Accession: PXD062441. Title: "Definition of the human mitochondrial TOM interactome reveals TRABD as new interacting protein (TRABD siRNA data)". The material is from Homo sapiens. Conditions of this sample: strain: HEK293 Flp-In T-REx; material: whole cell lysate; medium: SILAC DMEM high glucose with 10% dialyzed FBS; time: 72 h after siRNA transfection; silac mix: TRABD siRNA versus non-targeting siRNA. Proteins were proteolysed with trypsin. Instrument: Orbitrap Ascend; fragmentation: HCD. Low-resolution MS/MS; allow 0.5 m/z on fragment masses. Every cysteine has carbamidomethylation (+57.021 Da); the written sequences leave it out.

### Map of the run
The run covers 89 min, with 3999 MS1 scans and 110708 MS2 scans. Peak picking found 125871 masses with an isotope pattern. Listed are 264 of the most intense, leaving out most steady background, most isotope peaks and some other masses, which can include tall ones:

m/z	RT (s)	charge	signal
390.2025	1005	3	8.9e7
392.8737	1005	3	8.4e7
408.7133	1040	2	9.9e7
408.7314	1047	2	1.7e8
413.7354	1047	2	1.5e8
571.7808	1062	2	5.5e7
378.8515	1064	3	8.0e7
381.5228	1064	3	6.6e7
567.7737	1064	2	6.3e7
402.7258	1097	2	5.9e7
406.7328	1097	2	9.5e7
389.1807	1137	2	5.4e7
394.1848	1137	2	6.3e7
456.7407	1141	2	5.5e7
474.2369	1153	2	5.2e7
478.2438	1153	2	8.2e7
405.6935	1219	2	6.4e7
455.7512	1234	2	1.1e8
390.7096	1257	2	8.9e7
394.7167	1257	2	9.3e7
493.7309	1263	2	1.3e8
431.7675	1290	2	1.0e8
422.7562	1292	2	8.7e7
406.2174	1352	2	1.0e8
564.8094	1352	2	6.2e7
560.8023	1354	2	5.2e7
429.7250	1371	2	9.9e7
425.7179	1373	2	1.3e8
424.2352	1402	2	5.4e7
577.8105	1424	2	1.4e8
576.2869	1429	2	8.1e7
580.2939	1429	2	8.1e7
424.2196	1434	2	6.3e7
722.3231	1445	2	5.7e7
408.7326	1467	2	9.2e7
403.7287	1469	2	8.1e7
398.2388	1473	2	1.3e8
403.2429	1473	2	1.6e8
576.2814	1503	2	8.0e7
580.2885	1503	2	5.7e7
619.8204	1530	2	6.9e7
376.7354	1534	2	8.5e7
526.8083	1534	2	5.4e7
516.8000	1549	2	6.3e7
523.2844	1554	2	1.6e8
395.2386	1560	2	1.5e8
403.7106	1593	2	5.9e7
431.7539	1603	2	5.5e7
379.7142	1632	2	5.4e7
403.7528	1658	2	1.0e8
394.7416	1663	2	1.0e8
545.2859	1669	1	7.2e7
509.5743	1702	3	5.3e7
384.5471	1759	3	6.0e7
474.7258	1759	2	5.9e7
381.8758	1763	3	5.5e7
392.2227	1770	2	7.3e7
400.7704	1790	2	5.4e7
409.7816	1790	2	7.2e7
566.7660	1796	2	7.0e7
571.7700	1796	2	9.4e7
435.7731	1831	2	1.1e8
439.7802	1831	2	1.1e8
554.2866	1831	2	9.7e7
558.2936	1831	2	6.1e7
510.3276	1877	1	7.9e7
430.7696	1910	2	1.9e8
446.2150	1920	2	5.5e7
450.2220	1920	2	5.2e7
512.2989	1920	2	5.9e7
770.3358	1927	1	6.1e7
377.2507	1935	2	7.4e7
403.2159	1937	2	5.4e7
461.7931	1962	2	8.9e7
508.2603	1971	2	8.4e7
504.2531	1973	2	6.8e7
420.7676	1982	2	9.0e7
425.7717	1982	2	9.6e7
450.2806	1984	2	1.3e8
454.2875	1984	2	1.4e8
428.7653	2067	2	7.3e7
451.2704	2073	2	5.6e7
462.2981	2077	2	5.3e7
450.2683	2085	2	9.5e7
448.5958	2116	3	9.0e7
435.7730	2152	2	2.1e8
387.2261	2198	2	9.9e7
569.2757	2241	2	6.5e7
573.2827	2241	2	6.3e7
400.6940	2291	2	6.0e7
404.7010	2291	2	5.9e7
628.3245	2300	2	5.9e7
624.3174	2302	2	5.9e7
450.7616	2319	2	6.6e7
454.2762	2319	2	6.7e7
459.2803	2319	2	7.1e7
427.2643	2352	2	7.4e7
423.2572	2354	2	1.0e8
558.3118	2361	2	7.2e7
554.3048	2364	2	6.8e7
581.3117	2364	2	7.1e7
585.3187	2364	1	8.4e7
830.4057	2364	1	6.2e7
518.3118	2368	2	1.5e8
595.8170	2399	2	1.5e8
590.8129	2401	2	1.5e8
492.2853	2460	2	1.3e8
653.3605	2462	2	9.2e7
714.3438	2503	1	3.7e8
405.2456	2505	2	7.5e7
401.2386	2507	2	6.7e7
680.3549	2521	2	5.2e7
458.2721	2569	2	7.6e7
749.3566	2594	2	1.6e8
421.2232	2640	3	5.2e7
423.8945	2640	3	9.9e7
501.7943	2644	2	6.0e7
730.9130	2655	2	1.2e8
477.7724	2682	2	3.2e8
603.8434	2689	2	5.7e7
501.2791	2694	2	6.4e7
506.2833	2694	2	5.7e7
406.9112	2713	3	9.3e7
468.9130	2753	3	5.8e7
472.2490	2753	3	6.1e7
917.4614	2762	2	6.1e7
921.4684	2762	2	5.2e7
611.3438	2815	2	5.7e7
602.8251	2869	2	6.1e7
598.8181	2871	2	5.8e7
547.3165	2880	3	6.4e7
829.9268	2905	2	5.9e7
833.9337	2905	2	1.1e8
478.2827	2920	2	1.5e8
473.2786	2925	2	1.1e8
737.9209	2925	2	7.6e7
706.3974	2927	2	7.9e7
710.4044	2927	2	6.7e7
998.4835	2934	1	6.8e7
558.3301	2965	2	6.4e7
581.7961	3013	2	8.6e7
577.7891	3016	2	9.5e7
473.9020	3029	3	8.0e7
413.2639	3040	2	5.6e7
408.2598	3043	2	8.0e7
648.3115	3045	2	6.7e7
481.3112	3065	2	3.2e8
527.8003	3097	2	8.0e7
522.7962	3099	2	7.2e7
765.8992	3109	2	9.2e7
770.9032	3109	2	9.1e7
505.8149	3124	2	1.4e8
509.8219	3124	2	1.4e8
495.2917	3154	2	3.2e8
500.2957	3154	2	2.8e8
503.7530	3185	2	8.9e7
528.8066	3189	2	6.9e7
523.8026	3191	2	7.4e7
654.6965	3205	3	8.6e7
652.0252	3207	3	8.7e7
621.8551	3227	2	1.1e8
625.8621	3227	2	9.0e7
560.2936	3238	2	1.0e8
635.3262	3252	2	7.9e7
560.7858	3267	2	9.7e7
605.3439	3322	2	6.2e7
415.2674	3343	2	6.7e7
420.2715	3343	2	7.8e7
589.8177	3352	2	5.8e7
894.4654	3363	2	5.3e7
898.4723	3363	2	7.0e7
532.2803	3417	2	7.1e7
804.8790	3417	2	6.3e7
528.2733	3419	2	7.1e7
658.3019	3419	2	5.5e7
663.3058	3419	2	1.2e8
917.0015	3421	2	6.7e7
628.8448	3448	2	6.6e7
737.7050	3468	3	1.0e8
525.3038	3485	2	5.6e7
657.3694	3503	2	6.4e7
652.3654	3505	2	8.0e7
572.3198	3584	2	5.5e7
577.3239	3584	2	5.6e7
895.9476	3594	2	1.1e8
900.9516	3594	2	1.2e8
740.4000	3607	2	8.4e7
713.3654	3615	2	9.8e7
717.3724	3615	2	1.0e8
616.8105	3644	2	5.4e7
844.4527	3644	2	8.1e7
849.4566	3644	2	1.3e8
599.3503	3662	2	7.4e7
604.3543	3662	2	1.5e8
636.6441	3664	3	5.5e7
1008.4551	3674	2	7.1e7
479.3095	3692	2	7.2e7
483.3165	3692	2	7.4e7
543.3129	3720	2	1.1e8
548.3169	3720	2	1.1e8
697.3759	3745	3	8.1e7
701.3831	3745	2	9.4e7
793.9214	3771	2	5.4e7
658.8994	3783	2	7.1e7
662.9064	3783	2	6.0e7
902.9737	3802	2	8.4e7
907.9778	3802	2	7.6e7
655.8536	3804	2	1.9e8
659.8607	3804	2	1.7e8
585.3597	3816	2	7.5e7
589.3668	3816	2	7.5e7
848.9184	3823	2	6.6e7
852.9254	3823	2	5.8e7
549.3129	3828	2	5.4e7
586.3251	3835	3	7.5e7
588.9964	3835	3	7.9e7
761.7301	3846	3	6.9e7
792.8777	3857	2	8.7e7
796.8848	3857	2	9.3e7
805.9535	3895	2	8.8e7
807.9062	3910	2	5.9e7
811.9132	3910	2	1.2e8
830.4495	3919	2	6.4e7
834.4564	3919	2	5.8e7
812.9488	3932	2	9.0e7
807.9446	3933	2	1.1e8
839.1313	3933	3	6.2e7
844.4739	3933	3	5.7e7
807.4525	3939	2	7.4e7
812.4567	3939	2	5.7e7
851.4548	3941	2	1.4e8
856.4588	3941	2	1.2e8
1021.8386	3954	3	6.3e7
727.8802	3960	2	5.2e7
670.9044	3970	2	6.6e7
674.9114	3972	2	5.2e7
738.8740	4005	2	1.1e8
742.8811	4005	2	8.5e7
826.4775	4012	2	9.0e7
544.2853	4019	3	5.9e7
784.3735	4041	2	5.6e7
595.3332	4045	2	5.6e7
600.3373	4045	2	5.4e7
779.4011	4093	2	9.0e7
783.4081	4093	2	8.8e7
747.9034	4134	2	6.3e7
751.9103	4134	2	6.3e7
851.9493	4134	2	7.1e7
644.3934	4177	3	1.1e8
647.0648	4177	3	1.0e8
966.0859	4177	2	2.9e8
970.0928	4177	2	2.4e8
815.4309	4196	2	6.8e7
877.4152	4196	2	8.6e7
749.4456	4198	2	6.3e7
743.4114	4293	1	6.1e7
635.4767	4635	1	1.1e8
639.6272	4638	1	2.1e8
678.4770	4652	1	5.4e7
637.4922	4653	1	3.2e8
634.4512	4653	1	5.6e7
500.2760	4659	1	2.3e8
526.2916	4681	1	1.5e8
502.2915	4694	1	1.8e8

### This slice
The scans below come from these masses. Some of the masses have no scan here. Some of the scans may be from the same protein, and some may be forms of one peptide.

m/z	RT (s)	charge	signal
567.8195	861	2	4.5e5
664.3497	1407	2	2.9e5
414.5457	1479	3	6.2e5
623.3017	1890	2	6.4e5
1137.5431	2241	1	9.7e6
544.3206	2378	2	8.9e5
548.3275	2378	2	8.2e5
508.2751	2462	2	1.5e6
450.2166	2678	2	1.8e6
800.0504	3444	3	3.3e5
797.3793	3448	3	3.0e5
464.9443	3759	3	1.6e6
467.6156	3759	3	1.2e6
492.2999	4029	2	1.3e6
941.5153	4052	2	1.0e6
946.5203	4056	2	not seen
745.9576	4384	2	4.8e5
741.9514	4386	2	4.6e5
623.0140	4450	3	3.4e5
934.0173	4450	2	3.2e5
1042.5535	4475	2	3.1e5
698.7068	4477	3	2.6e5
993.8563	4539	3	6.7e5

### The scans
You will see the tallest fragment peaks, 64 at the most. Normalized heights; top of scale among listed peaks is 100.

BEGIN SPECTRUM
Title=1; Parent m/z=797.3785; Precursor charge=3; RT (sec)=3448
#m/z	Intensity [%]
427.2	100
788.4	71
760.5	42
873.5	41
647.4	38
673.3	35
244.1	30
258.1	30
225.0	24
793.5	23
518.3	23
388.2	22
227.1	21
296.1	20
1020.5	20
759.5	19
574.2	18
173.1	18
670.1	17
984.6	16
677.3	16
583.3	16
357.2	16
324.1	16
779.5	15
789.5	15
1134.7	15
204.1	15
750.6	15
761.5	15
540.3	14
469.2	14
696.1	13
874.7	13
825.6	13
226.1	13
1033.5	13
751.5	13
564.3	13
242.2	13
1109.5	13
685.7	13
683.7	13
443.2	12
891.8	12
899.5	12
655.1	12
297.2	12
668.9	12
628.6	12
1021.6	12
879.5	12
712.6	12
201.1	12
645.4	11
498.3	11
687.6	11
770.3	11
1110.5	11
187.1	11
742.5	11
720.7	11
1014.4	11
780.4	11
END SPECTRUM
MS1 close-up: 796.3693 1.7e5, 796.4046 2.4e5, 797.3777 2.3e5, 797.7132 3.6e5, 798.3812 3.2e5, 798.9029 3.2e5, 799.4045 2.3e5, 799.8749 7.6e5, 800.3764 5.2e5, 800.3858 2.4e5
Interpretation: SHYADVDPENQNFLLESNLGK [0.99]
Ion assignments: 187.1 -> y2-NH3; 204.1 -> y2; 225.0 -> b2; 388.2 -> b3; 443.2 -> b8^2; 518.3 -> y5; 574.2 -> b5; 647.4 -> y6; 673.3 -> b6; 759.5 -> b13^2; 760.5 -> y7; 761.5 -> y7 iso1; 770.3 -> b7-H2O; 788.4 -> b7; 789.5 -> b7 iso1; 873.5 -> y8; 874.7 -> y8 iso1; 1014.4 -> b9; 1020.5 -> y9; 1021.6 -> y9 iso1; 1134.7 -> y10

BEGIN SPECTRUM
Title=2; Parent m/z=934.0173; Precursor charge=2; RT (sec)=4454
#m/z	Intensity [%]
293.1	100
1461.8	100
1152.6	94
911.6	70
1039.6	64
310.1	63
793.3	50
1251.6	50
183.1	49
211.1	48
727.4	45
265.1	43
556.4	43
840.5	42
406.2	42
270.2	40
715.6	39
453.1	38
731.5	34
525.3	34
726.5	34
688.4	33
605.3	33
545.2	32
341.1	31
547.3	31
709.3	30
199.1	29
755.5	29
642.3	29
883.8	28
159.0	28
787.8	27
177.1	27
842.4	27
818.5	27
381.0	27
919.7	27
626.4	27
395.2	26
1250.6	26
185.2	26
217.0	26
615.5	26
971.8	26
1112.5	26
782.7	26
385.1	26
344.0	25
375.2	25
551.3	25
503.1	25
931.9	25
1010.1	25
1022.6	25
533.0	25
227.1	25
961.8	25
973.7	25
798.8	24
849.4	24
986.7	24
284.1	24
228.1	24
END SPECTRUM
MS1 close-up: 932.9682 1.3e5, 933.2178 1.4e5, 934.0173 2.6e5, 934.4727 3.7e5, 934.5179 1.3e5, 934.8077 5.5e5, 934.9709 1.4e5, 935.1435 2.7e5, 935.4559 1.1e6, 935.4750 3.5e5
Interpretation: YELPLVIQALTNIEDK(+8.01) [0.99]
Ion assignments: 265.1 -> a2; 270.2 -> y2; 293.1 -> b2; 406.2 -> b3; 503.1 -> b4; 626.4 -> y5; 709.3 -> y6-H2O; 715.6 -> b6; 727.4 -> y6; 731.5 -> y13^2; 840.5 -> y7; 911.6 -> y8; 1022.6 -> y9-NH3; 1039.6 -> y9; 1152.6 -> y10; 1251.6 -> y11; 1461.8 -> y13

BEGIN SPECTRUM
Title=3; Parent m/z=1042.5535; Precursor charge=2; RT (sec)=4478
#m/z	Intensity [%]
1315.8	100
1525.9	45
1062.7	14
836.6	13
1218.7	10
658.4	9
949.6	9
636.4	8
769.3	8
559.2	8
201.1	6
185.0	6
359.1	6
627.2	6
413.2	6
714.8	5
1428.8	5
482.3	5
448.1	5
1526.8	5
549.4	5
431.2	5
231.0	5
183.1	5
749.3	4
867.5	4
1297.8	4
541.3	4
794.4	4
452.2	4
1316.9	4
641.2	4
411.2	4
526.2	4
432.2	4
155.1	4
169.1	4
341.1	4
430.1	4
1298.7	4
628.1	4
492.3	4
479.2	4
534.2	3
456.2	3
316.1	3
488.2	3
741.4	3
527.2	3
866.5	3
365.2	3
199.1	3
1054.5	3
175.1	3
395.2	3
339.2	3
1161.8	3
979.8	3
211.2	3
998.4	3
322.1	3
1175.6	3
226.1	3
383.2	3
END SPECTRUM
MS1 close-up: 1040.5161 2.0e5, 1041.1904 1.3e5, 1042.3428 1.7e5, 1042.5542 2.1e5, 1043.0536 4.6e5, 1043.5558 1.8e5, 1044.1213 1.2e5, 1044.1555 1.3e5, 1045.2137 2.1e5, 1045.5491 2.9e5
Interpretation: AEDDQPLPGVLLSLSGGLFR [0.99]
Ion assignments: 175.1 -> y1; 183.1 -> b2-H2O; 201.1 -> b2; 316.1 -> b3; 322.1 -> y2; 413.2 -> b4-H2O; 431.2 -> b4; 492.3 -> y4; 541.3 -> b5-H2O; 549.4 -> y5; 559.2 -> b5; 636.4 -> y6; 658.4 -> y13^2; 741.4 -> a7; 749.3 -> y7; 769.3 -> b7; 836.6 -> y8; 866.5 -> b8; 949.6 -> y9; 1062.7 -> y10; 1161.8 -> y11; 1218.7 -> y12; 1297.8 -> y13-H2O; 1315.8 -> y13; 1316.9 -> y13 iso1; 1428.8 -> y14; 1525.9 -> y15; 1526.8 -> y15 iso1

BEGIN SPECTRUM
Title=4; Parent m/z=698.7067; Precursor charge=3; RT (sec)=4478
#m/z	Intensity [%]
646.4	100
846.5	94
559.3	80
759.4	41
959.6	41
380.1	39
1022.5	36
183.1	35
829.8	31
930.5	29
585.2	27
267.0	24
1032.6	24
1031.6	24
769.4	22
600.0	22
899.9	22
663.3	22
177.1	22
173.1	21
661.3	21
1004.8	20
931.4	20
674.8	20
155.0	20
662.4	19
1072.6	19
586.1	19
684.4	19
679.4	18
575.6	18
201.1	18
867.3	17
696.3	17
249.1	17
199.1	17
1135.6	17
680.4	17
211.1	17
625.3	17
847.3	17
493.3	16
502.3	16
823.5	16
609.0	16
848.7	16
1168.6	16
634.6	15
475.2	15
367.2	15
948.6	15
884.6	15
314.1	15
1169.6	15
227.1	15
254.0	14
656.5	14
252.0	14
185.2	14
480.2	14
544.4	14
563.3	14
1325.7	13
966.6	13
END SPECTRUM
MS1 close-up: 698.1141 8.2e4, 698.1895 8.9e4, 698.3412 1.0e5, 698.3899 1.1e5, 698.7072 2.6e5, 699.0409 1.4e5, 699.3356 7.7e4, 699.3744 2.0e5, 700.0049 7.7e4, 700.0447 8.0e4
Relative to scan 3, the neutral mass is about 10.01 Da heavier. Shared peaks include that scan's b2 and b7. Moved by the same mass: scan 3's y1 to 185.2, y4 to 502.3, y5 to 559.3, y6 to 646.4, y7 to 759.4.
Interpretation: AEDDQPLPGVLLSLSGGLFR(+10.01) [0.99]
Ion assignments: 173.1 -> a2; 183.1 -> b2-H2O; 185.2 -> y1; 201.1 -> b2; 380.1 -> y7^2; 502.3 -> y4; 559.3 -> y5; 625.3 -> b12^2; 646.4 -> y6; 663.3 -> y13^2; 759.4 -> y7; 769.4 -> b7; 846.5 -> y8; 847.3 -> y8 iso1; 959.6 -> y9; 1022.5 -> b10; 1072.6 -> y10; 1135.6 -> b11; 1325.7 -> y13

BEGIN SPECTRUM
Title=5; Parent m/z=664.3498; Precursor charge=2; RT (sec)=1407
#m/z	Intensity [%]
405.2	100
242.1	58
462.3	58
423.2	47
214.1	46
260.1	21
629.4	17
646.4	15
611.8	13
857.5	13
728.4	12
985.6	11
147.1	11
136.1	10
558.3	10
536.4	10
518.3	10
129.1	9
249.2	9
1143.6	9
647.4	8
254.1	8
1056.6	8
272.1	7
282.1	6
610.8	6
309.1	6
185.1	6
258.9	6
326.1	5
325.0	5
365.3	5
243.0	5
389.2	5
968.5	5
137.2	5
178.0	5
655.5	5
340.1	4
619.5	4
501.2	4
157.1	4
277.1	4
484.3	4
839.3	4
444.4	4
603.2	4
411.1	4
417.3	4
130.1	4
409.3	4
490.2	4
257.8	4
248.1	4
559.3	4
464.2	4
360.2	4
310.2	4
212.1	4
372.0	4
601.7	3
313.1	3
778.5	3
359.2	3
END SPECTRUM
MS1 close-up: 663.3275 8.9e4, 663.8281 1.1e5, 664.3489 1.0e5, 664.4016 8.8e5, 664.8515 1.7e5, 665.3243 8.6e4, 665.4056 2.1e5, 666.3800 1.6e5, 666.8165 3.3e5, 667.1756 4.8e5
Interpretation: LASAQEVAGSTSAK(+8.01) [0.99]
Ion assignments: 157.1 -> a2; 185.1 -> b2; 254.1 -> b3-H2O; 272.1 -> b3; 313.1 -> y3; 501.2 -> y5; 558.3 -> y6; 559.3 -> y6 iso1; 629.4 -> y7; 655.5 -> precursor-H2O^2; 728.4 -> y8; 857.5 -> y9; 968.5 -> y10-NH3; 985.6 -> y10; 1056.6 -> y11; 1143.6 -> y12

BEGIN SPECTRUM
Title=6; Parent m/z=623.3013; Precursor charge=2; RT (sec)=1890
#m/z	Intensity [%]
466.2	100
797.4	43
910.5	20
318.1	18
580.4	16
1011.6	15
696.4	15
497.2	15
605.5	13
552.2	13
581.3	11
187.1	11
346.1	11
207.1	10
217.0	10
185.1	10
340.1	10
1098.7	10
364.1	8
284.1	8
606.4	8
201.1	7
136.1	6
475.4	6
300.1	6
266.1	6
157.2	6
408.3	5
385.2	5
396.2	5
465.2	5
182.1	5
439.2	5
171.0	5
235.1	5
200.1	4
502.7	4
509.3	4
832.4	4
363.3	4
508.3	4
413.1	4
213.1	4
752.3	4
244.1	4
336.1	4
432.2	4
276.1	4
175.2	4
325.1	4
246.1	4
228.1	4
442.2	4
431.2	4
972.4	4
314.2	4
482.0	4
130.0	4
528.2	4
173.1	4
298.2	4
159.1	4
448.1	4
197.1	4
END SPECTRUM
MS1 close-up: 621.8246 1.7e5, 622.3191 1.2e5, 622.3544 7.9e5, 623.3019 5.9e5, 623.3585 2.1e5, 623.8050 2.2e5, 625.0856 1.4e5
Interpretation: FSTLTDDPSPR(+10.01) [0.99]
Ion assignments: 185.1 -> y1; 207.1 -> a2; 217.0 -> b2-H2O; 235.1 -> b2; 318.1 -> b3-H2O; 336.1 -> b3; 431.2 -> b4-H2O; 466.2 -> y4; 581.3 -> y5; 696.4 -> y6; 752.3 -> a7; 797.4 -> y7; 910.5 -> y8; 1011.6 -> y9; 1098.7 -> y10

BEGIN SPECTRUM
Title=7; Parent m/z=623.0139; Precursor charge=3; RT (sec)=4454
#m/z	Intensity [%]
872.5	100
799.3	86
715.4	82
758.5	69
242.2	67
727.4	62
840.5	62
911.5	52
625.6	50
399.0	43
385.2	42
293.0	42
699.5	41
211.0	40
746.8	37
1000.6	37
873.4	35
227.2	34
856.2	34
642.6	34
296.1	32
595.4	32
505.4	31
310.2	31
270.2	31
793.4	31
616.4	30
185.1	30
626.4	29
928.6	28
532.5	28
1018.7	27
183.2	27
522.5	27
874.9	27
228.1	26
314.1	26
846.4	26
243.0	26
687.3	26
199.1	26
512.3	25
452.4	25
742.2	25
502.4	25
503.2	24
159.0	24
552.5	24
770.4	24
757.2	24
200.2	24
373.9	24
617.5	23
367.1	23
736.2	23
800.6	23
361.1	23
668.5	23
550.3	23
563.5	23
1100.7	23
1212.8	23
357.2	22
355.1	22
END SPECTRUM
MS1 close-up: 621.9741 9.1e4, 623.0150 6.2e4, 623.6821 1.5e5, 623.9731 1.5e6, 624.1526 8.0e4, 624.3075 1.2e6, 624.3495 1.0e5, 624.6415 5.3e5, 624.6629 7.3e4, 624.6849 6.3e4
The same neutral mass as scan 2, in a different charge state and at about the same time. The peaks in common include that scan's b2, b6, y2, y6, y7 and y8.
Interpretation: YELPLVIQALTNIEDK(+8.01) [0.99]
Ion assignments: 270.2 -> y2; 293.0 -> b2; 505.4 -> b9-H2O^2; 512.3 -> y4; 616.4 -> b5; 715.4 -> b6; 727.4 -> y6; 799.3 -> b14^2; 840.5 -> y7; 911.5 -> y8

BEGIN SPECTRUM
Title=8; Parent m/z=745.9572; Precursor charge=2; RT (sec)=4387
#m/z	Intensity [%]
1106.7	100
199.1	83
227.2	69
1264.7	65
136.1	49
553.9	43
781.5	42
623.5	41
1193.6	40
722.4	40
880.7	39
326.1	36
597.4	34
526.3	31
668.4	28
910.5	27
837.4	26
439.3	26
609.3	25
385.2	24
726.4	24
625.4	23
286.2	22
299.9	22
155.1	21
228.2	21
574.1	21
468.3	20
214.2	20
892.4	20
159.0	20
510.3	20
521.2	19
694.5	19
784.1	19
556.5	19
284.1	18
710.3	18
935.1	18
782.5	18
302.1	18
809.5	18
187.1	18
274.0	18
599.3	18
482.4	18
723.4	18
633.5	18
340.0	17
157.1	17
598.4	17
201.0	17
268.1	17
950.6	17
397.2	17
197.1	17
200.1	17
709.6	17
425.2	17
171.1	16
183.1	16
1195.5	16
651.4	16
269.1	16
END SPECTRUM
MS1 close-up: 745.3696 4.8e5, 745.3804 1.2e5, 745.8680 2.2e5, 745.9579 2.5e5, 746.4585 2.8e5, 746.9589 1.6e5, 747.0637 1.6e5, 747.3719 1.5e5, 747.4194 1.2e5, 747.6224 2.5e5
Interpretation: ILASPVELALVVMK(+8.01) [0.99]
Ion assignments: 155.1 -> y1; 199.1 -> a2; 227.2 -> b2; 268.1 -> y2-H2O; 286.2 -> y2; 385.2 -> y3 or b4; 482.4 -> b5; 553.9 -> y10^2; 597.4 -> y5; 598.4 -> y5 iso1; 651.4 -> y6-NH3; 668.4 -> y6; 710.3 -> b7; 781.5 -> y7; 782.5 -> y7 iso1; 910.5 -> y8; 1106.7 -> y10; 1193.6 -> y11; 1264.7 -> y12

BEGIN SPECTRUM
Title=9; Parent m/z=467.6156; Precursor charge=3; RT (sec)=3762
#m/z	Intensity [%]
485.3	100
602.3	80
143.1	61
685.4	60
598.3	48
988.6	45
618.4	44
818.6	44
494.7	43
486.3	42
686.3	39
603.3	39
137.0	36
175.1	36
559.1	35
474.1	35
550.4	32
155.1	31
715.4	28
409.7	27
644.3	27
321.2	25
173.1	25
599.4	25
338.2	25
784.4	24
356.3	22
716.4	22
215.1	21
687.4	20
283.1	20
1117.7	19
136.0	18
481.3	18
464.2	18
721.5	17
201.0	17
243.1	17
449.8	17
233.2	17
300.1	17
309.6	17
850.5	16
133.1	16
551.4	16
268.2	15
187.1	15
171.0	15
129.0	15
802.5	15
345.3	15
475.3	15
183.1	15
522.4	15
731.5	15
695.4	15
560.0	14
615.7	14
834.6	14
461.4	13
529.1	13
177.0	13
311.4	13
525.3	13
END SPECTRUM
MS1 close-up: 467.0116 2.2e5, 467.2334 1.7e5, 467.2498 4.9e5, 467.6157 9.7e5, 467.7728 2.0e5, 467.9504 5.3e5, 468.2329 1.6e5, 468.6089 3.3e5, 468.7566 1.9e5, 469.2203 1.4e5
Interpretation: LGIEGLSLHNVLK(+8.01) [0.99]
Ion assignments: 137.0 -> y1-H2O; 143.1 -> a2; 155.1 -> y1; 171.0 -> b2; 268.2 -> y2; 311.4 -> y8^3; 409.7 -> y7^2; 481.3 -> y4; 494.7 -> y9^2; 618.4 -> y5; 644.3 -> y12^2; 731.5 -> y6; 818.6 -> y7; 988.6 -> y9; 1117.7 -> y10

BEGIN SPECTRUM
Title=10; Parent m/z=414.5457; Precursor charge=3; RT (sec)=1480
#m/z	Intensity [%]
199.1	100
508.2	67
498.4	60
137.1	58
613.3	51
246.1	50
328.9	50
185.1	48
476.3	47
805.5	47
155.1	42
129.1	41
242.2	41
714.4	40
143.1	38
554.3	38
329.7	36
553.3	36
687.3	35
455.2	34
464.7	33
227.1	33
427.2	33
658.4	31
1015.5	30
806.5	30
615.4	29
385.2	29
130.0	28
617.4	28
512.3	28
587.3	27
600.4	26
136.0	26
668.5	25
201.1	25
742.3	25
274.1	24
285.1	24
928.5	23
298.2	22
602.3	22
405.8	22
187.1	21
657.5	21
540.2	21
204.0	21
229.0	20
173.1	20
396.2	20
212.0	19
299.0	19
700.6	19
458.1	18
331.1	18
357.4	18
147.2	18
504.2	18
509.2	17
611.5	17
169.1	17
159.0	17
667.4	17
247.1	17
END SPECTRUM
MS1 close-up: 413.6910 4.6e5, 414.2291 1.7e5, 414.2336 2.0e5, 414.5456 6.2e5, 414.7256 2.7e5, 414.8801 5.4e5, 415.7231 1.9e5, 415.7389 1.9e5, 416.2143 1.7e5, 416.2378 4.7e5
Interpretation: LISGEEHFSSK(+8.01) [0.99]
Ion assignments: 137.1 -> y1-H2O; 155.1 -> y1; 199.1 -> a2; 227.1 -> b2; 242.2 -> y2; 298.2 -> y5-H2O^2; 464.7 -> y8^2; 476.3 -> y4; 508.2 -> y9^2; 613.3 -> y5; 742.3 -> y6; 928.5 -> y8; 1015.5 -> y9

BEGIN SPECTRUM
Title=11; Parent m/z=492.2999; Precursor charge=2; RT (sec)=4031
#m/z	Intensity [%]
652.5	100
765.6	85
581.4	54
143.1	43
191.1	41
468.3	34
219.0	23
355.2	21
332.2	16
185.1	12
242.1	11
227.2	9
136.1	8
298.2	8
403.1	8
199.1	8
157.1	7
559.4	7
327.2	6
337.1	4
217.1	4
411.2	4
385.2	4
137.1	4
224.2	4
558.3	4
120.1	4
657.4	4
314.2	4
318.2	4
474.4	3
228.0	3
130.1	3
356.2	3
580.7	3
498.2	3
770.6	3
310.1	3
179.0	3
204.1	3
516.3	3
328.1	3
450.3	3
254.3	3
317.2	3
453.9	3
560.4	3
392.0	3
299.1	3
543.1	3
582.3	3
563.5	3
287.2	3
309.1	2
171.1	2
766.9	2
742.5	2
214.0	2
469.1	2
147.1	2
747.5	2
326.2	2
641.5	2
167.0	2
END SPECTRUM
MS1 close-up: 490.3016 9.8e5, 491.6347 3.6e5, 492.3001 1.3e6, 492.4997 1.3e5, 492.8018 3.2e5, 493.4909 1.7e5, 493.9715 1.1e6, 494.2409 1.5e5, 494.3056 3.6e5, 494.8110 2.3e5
Interpretation: SMLALLLGR(+10.01) [0.99]
Ion assignments: 185.1 -> y1; 191.1 -> a2; 219.0 -> b2; 224.2 -> y2-H2O; 242.1 -> y2; 314.2 -> b3-H2O; 332.2 -> b3; 355.2 -> y3; 356.2 -> y3 iso1; 385.2 -> b4-H2O; 403.1 -> b4; 468.3 -> y4; 469.1 -> y4 iso1; 498.2 -> b5-H2O; 516.3 -> b5; 581.4 -> y5; 582.3 -> y5 iso1; 652.5 -> y6; 742.5 -> b7; 765.6 -> y7

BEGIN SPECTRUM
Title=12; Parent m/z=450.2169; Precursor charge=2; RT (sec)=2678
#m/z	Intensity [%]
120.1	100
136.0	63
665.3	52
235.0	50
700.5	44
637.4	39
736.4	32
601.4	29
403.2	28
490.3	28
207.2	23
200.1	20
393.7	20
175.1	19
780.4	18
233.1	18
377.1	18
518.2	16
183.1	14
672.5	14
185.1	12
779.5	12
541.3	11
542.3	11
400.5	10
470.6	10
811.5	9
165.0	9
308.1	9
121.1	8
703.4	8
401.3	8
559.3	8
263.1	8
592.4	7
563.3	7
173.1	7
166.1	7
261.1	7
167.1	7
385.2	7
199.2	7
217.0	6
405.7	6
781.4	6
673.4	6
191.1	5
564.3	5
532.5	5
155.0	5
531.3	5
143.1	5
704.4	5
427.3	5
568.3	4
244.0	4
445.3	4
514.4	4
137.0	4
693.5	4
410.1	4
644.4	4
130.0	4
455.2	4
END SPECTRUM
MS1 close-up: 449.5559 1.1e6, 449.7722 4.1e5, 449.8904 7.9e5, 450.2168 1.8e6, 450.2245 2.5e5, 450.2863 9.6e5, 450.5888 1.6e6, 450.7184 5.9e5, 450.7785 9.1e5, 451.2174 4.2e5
Interpretation: YAFDFAR(+10.01) [0.99]
Ion assignments: 120.1 -> imm F; 185.1 -> y1; 207.2 -> a2; 217.0 -> b2-H2O; 235.0 -> b2; 385.2 -> y3-H2O; 403.2 -> y3; 518.2 -> y4; 644.4 -> b5; 665.3 -> y5; 736.4 -> y6

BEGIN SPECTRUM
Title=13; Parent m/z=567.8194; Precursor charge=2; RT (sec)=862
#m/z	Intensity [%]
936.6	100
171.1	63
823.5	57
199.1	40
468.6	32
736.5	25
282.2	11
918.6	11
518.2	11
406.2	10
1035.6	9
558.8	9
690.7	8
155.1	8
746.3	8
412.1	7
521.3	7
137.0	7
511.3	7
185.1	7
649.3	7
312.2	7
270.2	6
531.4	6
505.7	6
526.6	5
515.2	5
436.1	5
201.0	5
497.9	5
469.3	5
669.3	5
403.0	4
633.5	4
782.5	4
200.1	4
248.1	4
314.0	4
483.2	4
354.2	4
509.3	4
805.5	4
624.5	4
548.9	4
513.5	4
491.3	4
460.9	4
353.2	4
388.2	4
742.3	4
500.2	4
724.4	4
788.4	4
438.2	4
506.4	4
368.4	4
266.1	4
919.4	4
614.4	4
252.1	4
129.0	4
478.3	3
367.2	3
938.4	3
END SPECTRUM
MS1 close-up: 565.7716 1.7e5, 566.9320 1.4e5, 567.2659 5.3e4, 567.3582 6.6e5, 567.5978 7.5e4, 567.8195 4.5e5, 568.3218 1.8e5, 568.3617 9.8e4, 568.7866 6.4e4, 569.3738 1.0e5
Interpretation: VVLSSQDK(+8.01)DK(+8.01) [0.99]
Ion assignments: 155.1 -> y1; 171.1 -> a2; 199.1 -> b2; 252.1 -> y2-H2O; 270.2 -> y2; 312.2 -> b3; 388.2 -> y3-H2O; 406.2 -> y3; 468.6 -> y8^2; 518.2 -> y9^2; 521.3 -> y4; 558.8 -> precursor-H2O^2; 614.4 -> b6; 649.3 -> y5; 736.5 -> y6; 823.5 -> y7; 918.6 -> y8-H2O; 936.6 -> y8; 1035.6 -> y9

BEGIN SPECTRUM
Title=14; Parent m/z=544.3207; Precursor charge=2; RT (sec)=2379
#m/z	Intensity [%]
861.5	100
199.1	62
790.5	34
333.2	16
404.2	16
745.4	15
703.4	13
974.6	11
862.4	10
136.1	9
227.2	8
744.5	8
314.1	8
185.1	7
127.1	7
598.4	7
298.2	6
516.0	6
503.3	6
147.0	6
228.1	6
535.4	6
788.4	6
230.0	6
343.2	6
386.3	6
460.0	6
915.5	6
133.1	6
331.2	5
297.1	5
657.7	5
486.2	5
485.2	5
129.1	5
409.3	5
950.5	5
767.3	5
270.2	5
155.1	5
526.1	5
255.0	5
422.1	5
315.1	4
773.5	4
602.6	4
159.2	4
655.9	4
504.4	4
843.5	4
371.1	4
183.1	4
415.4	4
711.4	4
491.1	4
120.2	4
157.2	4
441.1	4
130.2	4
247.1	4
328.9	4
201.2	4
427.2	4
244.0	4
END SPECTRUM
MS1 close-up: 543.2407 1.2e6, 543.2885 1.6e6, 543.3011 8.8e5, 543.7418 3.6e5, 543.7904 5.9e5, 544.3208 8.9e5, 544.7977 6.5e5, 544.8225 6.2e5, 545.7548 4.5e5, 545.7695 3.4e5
Interpretation: LIASSLVAGEK [0.99]
Ion assignments: 129.1 -> y1-H2O; 199.1 -> a2; 227.2 -> b2; 270.2 -> a3; 298.2 -> b3; 333.2 -> y3; 404.2 -> y4; 485.2 -> y5-H2O; 503.3 -> y5; 598.4 -> y6-H2O; 703.4 -> y7; 790.5 -> y8; 843.5 -> y9-H2O; 861.5 -> y9; 862.4 -> y9 iso1; 974.6 -> y10

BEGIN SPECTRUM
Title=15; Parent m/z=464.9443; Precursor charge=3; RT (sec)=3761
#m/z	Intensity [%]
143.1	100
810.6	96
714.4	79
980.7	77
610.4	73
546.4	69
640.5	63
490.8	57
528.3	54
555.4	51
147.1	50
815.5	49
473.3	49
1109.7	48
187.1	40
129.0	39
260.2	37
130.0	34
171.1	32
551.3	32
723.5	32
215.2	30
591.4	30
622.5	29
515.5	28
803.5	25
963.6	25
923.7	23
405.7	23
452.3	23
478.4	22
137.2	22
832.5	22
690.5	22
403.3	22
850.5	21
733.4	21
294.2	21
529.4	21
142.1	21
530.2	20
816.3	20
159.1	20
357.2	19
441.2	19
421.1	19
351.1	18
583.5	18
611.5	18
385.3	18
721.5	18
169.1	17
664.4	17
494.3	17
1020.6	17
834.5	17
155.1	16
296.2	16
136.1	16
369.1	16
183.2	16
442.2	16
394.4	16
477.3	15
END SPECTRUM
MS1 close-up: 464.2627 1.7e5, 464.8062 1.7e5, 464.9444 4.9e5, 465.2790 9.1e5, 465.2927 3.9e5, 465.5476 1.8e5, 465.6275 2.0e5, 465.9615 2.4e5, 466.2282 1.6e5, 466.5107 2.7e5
Compared with scan 9, this peptide measures about 8.01 Da lighter. Recurring here: that scan's b2. Moved by the same mass: scan 9's y1 to 147.1, y2 to 260.2, y4 to 473.3, y5 to 610.4, y6 to 723.5.
Interpretation: LGIEGLSLHNVLK [0.99]
Ion assignments: 143.1 -> a2; 147.1 -> y1; 171.1 -> b2; 260.2 -> y2; 385.3 -> a4; 405.7 -> y7^2; 473.3 -> y4; 490.8 -> y9^2; 555.4 -> y10^2; 583.5 -> b6; 610.4 -> y5; 611.5 -> y5 iso1; 640.5 -> y12^2; 723.5 -> y6; 810.6 -> y7; 923.7 -> y8; 963.6 -> y9-NH3; 980.7 -> y9; 1109.7 -> y10

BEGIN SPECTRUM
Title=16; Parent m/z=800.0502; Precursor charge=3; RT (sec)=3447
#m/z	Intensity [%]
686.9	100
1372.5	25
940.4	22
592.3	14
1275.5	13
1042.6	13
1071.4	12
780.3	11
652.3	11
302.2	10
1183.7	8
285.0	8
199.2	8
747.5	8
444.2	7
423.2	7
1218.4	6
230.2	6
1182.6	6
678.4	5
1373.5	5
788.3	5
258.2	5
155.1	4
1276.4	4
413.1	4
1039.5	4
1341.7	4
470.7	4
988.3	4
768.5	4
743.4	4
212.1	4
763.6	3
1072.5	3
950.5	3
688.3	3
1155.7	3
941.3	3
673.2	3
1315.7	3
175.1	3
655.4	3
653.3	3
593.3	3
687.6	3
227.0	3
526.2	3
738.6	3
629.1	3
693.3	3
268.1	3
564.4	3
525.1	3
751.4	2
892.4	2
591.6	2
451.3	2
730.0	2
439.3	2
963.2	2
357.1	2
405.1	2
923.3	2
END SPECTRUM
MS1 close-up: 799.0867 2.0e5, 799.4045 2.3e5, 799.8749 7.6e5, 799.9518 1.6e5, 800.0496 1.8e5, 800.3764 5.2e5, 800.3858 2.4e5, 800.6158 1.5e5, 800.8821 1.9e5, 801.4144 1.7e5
Relative to scan 1, the neutral mass is about 8.02 Da heavier. The peaks in common include that scan's b6 and b7. Moved by the same mass: scan 1's y2 to 212.1, y5 to 526.2, y7 to 768.5.
Interpretation: SHYADVDPENQNFLLESNLGK(+8.01) [0.90]
Ion assignments: 155.1 -> y1; 212.1 -> y2; 230.2 -> b4^2; 439.3 -> y4; 526.2 -> y5; 673.2 -> b6; 768.5 -> y7; 788.3 -> b7

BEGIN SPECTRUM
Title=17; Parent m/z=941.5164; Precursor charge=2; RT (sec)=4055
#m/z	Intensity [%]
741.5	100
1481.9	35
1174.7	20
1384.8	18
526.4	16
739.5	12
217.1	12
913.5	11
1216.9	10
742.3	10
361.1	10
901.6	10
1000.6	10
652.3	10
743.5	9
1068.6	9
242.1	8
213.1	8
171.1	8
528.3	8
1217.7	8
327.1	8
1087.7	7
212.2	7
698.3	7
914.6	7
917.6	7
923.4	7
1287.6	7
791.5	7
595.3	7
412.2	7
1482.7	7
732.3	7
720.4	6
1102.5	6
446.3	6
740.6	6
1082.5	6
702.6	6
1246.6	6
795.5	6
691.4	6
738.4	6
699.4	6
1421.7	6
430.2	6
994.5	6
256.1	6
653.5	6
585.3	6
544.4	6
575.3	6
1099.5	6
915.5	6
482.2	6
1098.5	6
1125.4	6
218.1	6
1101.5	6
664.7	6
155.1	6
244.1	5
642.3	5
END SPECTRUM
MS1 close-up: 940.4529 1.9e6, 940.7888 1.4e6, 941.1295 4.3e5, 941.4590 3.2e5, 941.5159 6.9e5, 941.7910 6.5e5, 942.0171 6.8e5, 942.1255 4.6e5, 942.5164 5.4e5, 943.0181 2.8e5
Interpretation: AVETPPLSSVNLLEGLSR [0.99]
Ion assignments: 171.1 -> b2; 244.1 -> y2-H2O; 595.3 -> b6; 691.4 -> b7-NH3; 741.5 -> y14^2; 795.5 -> b8; 901.6 -> y8; 1000.6 -> y9; 1087.7 -> y10; 1174.7 -> y11; 1287.6 -> y12; 1384.8 -> y13; 1481.9 -> y14; 1482.7 -> y14 iso1

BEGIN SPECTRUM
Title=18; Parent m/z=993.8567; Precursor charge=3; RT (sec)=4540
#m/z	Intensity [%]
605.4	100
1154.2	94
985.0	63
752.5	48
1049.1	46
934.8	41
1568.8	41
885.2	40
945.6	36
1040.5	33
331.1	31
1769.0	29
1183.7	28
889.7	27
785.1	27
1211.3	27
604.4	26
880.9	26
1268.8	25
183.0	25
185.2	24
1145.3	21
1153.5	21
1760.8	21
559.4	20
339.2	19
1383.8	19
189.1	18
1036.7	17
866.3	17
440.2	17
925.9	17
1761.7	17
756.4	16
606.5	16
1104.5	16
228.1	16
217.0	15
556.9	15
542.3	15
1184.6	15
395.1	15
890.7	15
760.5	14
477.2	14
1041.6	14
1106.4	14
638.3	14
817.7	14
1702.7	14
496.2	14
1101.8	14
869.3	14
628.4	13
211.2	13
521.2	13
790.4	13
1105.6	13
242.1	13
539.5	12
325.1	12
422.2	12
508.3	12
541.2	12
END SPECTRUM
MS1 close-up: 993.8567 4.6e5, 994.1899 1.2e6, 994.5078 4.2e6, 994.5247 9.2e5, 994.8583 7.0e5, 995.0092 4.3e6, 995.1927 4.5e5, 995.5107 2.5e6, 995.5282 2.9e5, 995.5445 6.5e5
Interpretation: SENLDNPIQTVSLGQSLFFHFPPLLR(+10.01) [0.99]
Ion assignments: 185.2 -> y1; 189.1 -> a2; 217.0 -> b2; 331.1 -> b3; 508.3 -> y4; 541.2 -> b5-H2O; 542.3 -> b5-NH3; 556.9 -> b10^2; 559.4 -> b5; 605.4 -> y5; 606.5 -> y5 iso1; 752.5 -> y6; 756.4 -> y12^2; 785.1 -> y13^2; 885.2 -> y15^2; 889.7 -> y7; 890.7 -> y7 iso1; 934.8 -> y16^2; 985.0 -> y17^2; 1036.7 -> y8; 1049.1 -> y18^2; 1145.3 -> y20-H2O^2; 1154.2 -> y20^2; 1183.7 -> y9; 1184.6 -> y9 iso1; 1211.3 -> y21^2; 1268.8 -> y22^2; 1383.8 -> y11; 1568.8 -> y13; 1769.0 -> y15

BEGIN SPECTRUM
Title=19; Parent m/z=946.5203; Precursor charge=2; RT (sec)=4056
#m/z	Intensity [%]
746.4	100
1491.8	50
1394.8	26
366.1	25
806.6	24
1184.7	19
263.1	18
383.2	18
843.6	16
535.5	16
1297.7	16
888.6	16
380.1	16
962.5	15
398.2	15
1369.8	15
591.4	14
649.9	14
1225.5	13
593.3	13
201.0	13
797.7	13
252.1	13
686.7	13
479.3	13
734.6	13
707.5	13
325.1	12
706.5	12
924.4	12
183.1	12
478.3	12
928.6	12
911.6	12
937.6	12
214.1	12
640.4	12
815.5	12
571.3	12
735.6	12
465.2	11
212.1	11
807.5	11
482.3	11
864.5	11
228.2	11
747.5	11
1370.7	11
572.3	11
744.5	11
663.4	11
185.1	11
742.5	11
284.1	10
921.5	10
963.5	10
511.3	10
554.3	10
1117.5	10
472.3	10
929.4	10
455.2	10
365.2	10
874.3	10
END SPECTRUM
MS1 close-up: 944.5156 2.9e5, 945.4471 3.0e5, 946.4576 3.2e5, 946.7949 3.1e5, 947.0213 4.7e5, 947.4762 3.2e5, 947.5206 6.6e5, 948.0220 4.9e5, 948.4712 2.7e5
Compared with scan 17, this peptide measures about 10.01 Da heavier. Moved by the same mass: that scan's y8 to 911.6, y11 to 1184.7, y12 to 1297.7, y13 to 1394.8, y14 to 1491.8.
Interpretation: AVETPPLSSVNLLEGLSR(+10.01) [0.90]
Ion assignments: 185.1 -> y1; 383.2 -> b4-H2O; 554.3 -> y5-NH3; 571.3 -> y5; 746.4 -> y14^2; 864.5 -> b9-H2O; 911.6 -> y8; 937.6 -> precursor-H2O^2; 1184.7 -> y11; 1297.7 -> y12; 1394.8 -> y13; 1491.8 -> y14

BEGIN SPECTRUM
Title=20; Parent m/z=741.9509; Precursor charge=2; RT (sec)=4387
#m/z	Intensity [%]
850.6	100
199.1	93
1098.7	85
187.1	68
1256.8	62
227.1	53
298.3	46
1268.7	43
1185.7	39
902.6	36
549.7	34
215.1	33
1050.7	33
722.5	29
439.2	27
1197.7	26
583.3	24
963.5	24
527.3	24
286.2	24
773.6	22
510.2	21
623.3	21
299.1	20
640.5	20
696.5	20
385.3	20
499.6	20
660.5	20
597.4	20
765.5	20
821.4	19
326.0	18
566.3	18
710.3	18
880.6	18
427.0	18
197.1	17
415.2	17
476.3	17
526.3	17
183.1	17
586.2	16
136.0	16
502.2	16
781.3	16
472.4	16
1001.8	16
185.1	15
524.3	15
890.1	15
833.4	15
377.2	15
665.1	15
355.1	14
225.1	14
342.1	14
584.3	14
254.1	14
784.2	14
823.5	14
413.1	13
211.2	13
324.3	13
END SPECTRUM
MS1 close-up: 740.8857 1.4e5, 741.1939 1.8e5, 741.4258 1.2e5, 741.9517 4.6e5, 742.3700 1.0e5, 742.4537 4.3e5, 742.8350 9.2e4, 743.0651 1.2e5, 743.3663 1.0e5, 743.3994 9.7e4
Compared with scan 8, the neutral mass is about 8.01 Da lighter. The peaks in common include that scan's b2 and b7. Shifted by that mass, divided by the ion's charge: scan 8's y6 to 660.5, y7 to 773.6, y8 to 902.6, y10 to 1098.7, y10^2 to 549.7.
Interpretation: ILASPVELALVVMK [0.99]
Ion assignments: 199.1 -> a2; 227.1 -> b2; 298.3 -> b3; 377.2 -> y3; 385.3 -> b4; 476.3 -> y4; 549.7 -> y10^2; 660.5 -> y6; 710.3 -> b7; 773.6 -> y7; 823.5 -> b8; 902.6 -> y8; 1001.8 -> y9; 1098.7 -> y10; 1185.7 -> y11; 1256.8 -> y12

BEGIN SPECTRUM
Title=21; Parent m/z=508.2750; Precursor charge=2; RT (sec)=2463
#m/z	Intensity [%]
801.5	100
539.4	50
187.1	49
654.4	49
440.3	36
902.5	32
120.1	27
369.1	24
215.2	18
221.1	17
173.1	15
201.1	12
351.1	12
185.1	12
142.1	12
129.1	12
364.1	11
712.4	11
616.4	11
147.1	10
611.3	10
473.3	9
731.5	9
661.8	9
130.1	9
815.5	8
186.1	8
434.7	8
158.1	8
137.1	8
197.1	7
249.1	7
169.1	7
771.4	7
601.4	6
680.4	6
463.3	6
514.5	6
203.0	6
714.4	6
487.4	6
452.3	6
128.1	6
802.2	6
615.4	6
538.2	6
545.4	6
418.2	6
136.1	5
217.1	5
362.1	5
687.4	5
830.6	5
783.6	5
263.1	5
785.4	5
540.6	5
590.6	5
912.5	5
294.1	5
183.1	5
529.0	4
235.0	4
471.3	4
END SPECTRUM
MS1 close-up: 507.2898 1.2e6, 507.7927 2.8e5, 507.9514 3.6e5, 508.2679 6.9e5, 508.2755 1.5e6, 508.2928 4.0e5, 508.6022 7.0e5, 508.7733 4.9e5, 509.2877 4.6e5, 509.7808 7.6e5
Interpretation: ITFDVAPSR(+10.01) [0.99]
Ion assignments: 120.1 -> imm F; 185.1 -> y1; 187.1 -> a2; 197.1 -> b2-H2O; 215.2 -> b2; 351.1 -> y3-H2O; 362.1 -> b3; 369.1 -> y3; 440.3 -> y4; 539.4 -> y5; 654.4 -> y6; 801.5 -> y7; 902.5 -> y8

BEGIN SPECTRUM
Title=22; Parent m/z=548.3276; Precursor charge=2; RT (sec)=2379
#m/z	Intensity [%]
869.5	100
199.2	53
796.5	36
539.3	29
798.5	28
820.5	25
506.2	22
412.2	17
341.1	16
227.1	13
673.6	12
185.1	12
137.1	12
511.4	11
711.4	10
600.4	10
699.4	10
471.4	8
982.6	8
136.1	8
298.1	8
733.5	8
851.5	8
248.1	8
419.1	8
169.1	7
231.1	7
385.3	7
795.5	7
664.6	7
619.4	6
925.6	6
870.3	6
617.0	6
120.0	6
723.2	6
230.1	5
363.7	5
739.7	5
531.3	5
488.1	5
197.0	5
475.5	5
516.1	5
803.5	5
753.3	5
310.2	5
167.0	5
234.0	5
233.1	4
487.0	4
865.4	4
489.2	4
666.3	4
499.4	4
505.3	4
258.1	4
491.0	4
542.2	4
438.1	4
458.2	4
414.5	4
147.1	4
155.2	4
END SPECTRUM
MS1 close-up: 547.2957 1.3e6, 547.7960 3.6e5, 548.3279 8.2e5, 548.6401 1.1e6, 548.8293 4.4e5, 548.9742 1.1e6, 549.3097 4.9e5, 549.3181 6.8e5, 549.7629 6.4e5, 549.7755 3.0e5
Relative to scan 14, the neutral mass is about 8.01 Da heavier. Recurring here: that scan's b2 and b3. Shifted by that mass: scan 14's y3 to 341.1, y4 to 412.2, y5 to 511.4, y7 to 711.4, y8 to 798.5.
Interpretation: LIASSLVAGEK(+8.01) [0.99]
Ion assignments: 137.1 -> y1-H2O; 155.2 -> y1; 199.2 -> a2; 227.1 -> b2; 298.1 -> b3; 341.1 -> y3; 385.3 -> b4; 412.2 -> y4; 511.4 -> y5; 539.3 -> precursor-H2O^2; 666.3 -> b7-H2O; 711.4 -> y7; 798.5 -> y8; 851.5 -> y9-H2O; 869.5 -> y9; 870.3 -> y9 iso1; 982.6 -> y10

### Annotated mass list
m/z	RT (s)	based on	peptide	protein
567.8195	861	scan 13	VVLSSQDK(+8.01)DK(+8.01)	NOMO1 (or a close relative)
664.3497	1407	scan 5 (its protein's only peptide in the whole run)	LASAQEVAGSTSAK(+8.01)	C1orf174 (rests on one peptide)
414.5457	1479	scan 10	LISGEEHFSSK(+8.01)	DCUN1D5
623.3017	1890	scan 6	FSTLTDDPSPR(+10.01)	GAPVD1
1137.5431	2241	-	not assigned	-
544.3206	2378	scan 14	LIASSLVAGEK	GAPVD1
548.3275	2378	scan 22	LIASSLVAGEK(+8.01)	GAPVD1
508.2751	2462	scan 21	ITFDVAPSR(+10.01)	NOMO1 (or a close relative)
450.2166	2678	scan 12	YAFDFAR(+10.01)	DCUN1D5 (or a close relative)
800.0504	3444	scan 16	SHYADVDPENQNFLLESNLGK(+8.01)	SLC38A2
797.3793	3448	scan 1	SHYADVDPENQNFLLESNLGK	SLC38A2
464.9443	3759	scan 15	LGIEGLSLHNVLK	UGGT1
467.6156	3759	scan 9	LGIEGLSLHNVLK(+8.01)	UGGT1
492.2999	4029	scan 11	SMLALLLGR(+10.01)	DCUN1D5
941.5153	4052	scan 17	AVETPPLSSVNLLEGLSR	GAPVD1
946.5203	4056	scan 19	AVETPPLSSVNLLEGLSR(+10.01)	GAPVD1
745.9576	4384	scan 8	ILASPVELALVVMK(+8.01)	UGGT1
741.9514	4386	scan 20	ILASPVELALVVMK	UGGT1
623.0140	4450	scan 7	YELPLVIQALTNIEDK(+8.01)	SLC38A2
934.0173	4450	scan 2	YELPLVIQALTNIEDK(+8.01)	SLC38A2
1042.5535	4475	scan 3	AEDDQPLPGVLLSLSGGLFR	NOMO1 (or a close relative)
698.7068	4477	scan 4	AEDDQPLPGVLLSLSGGLFR(+10.01)	NOMO1 (or a close relative)
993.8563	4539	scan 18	SENLDNPIQTVSLGQSLFFHFPPLLR(+10.01)	NOMO1 (or a close relative)

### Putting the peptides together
- Scans 1, 2, 7 and 16: 2 peptides of Sodium-coupled neutral amino acid symporter 2 (SLC38A2, Q96QD8). These scans cover residues 39-59 and 171-186 of its 506 residues.
- Scans 3, 4, 13, 18 and 21: 4 peptides of BOS complex subunit NOMO1 (NOMO1, Q15155). These scans cover residues 300-308, 431-440, 884-903 and 1080-1105 of its 1222 residues. Each could also come from a close relative.
- Scans 6, 14, 17, 19 and 22: 3 peptides of GTPase-activating protein and VPS9 domain-containing protein 1 (GAPVD1, Q14C86). These scans cover residues 109-119, 387-404 and 1011-1021 of its 1478 residues.
- Scans 8, 9, 15 and 20: 2 peptides of UDP-glucose:glycoprotein glucosyltransferase 1 (UGGT1, Q9NYU2). These scans cover residues 334-347 and 427-439 of its 1555 residues.
- Scans 10, 11 and 12: 3 peptides of DCN1-like protein 5 (DCUN1D5, Q9BTE7). These scans cover residues 39-49, 144-150 and 164-172 of its 237 residues. 1 of the peptides could also come from a close relative.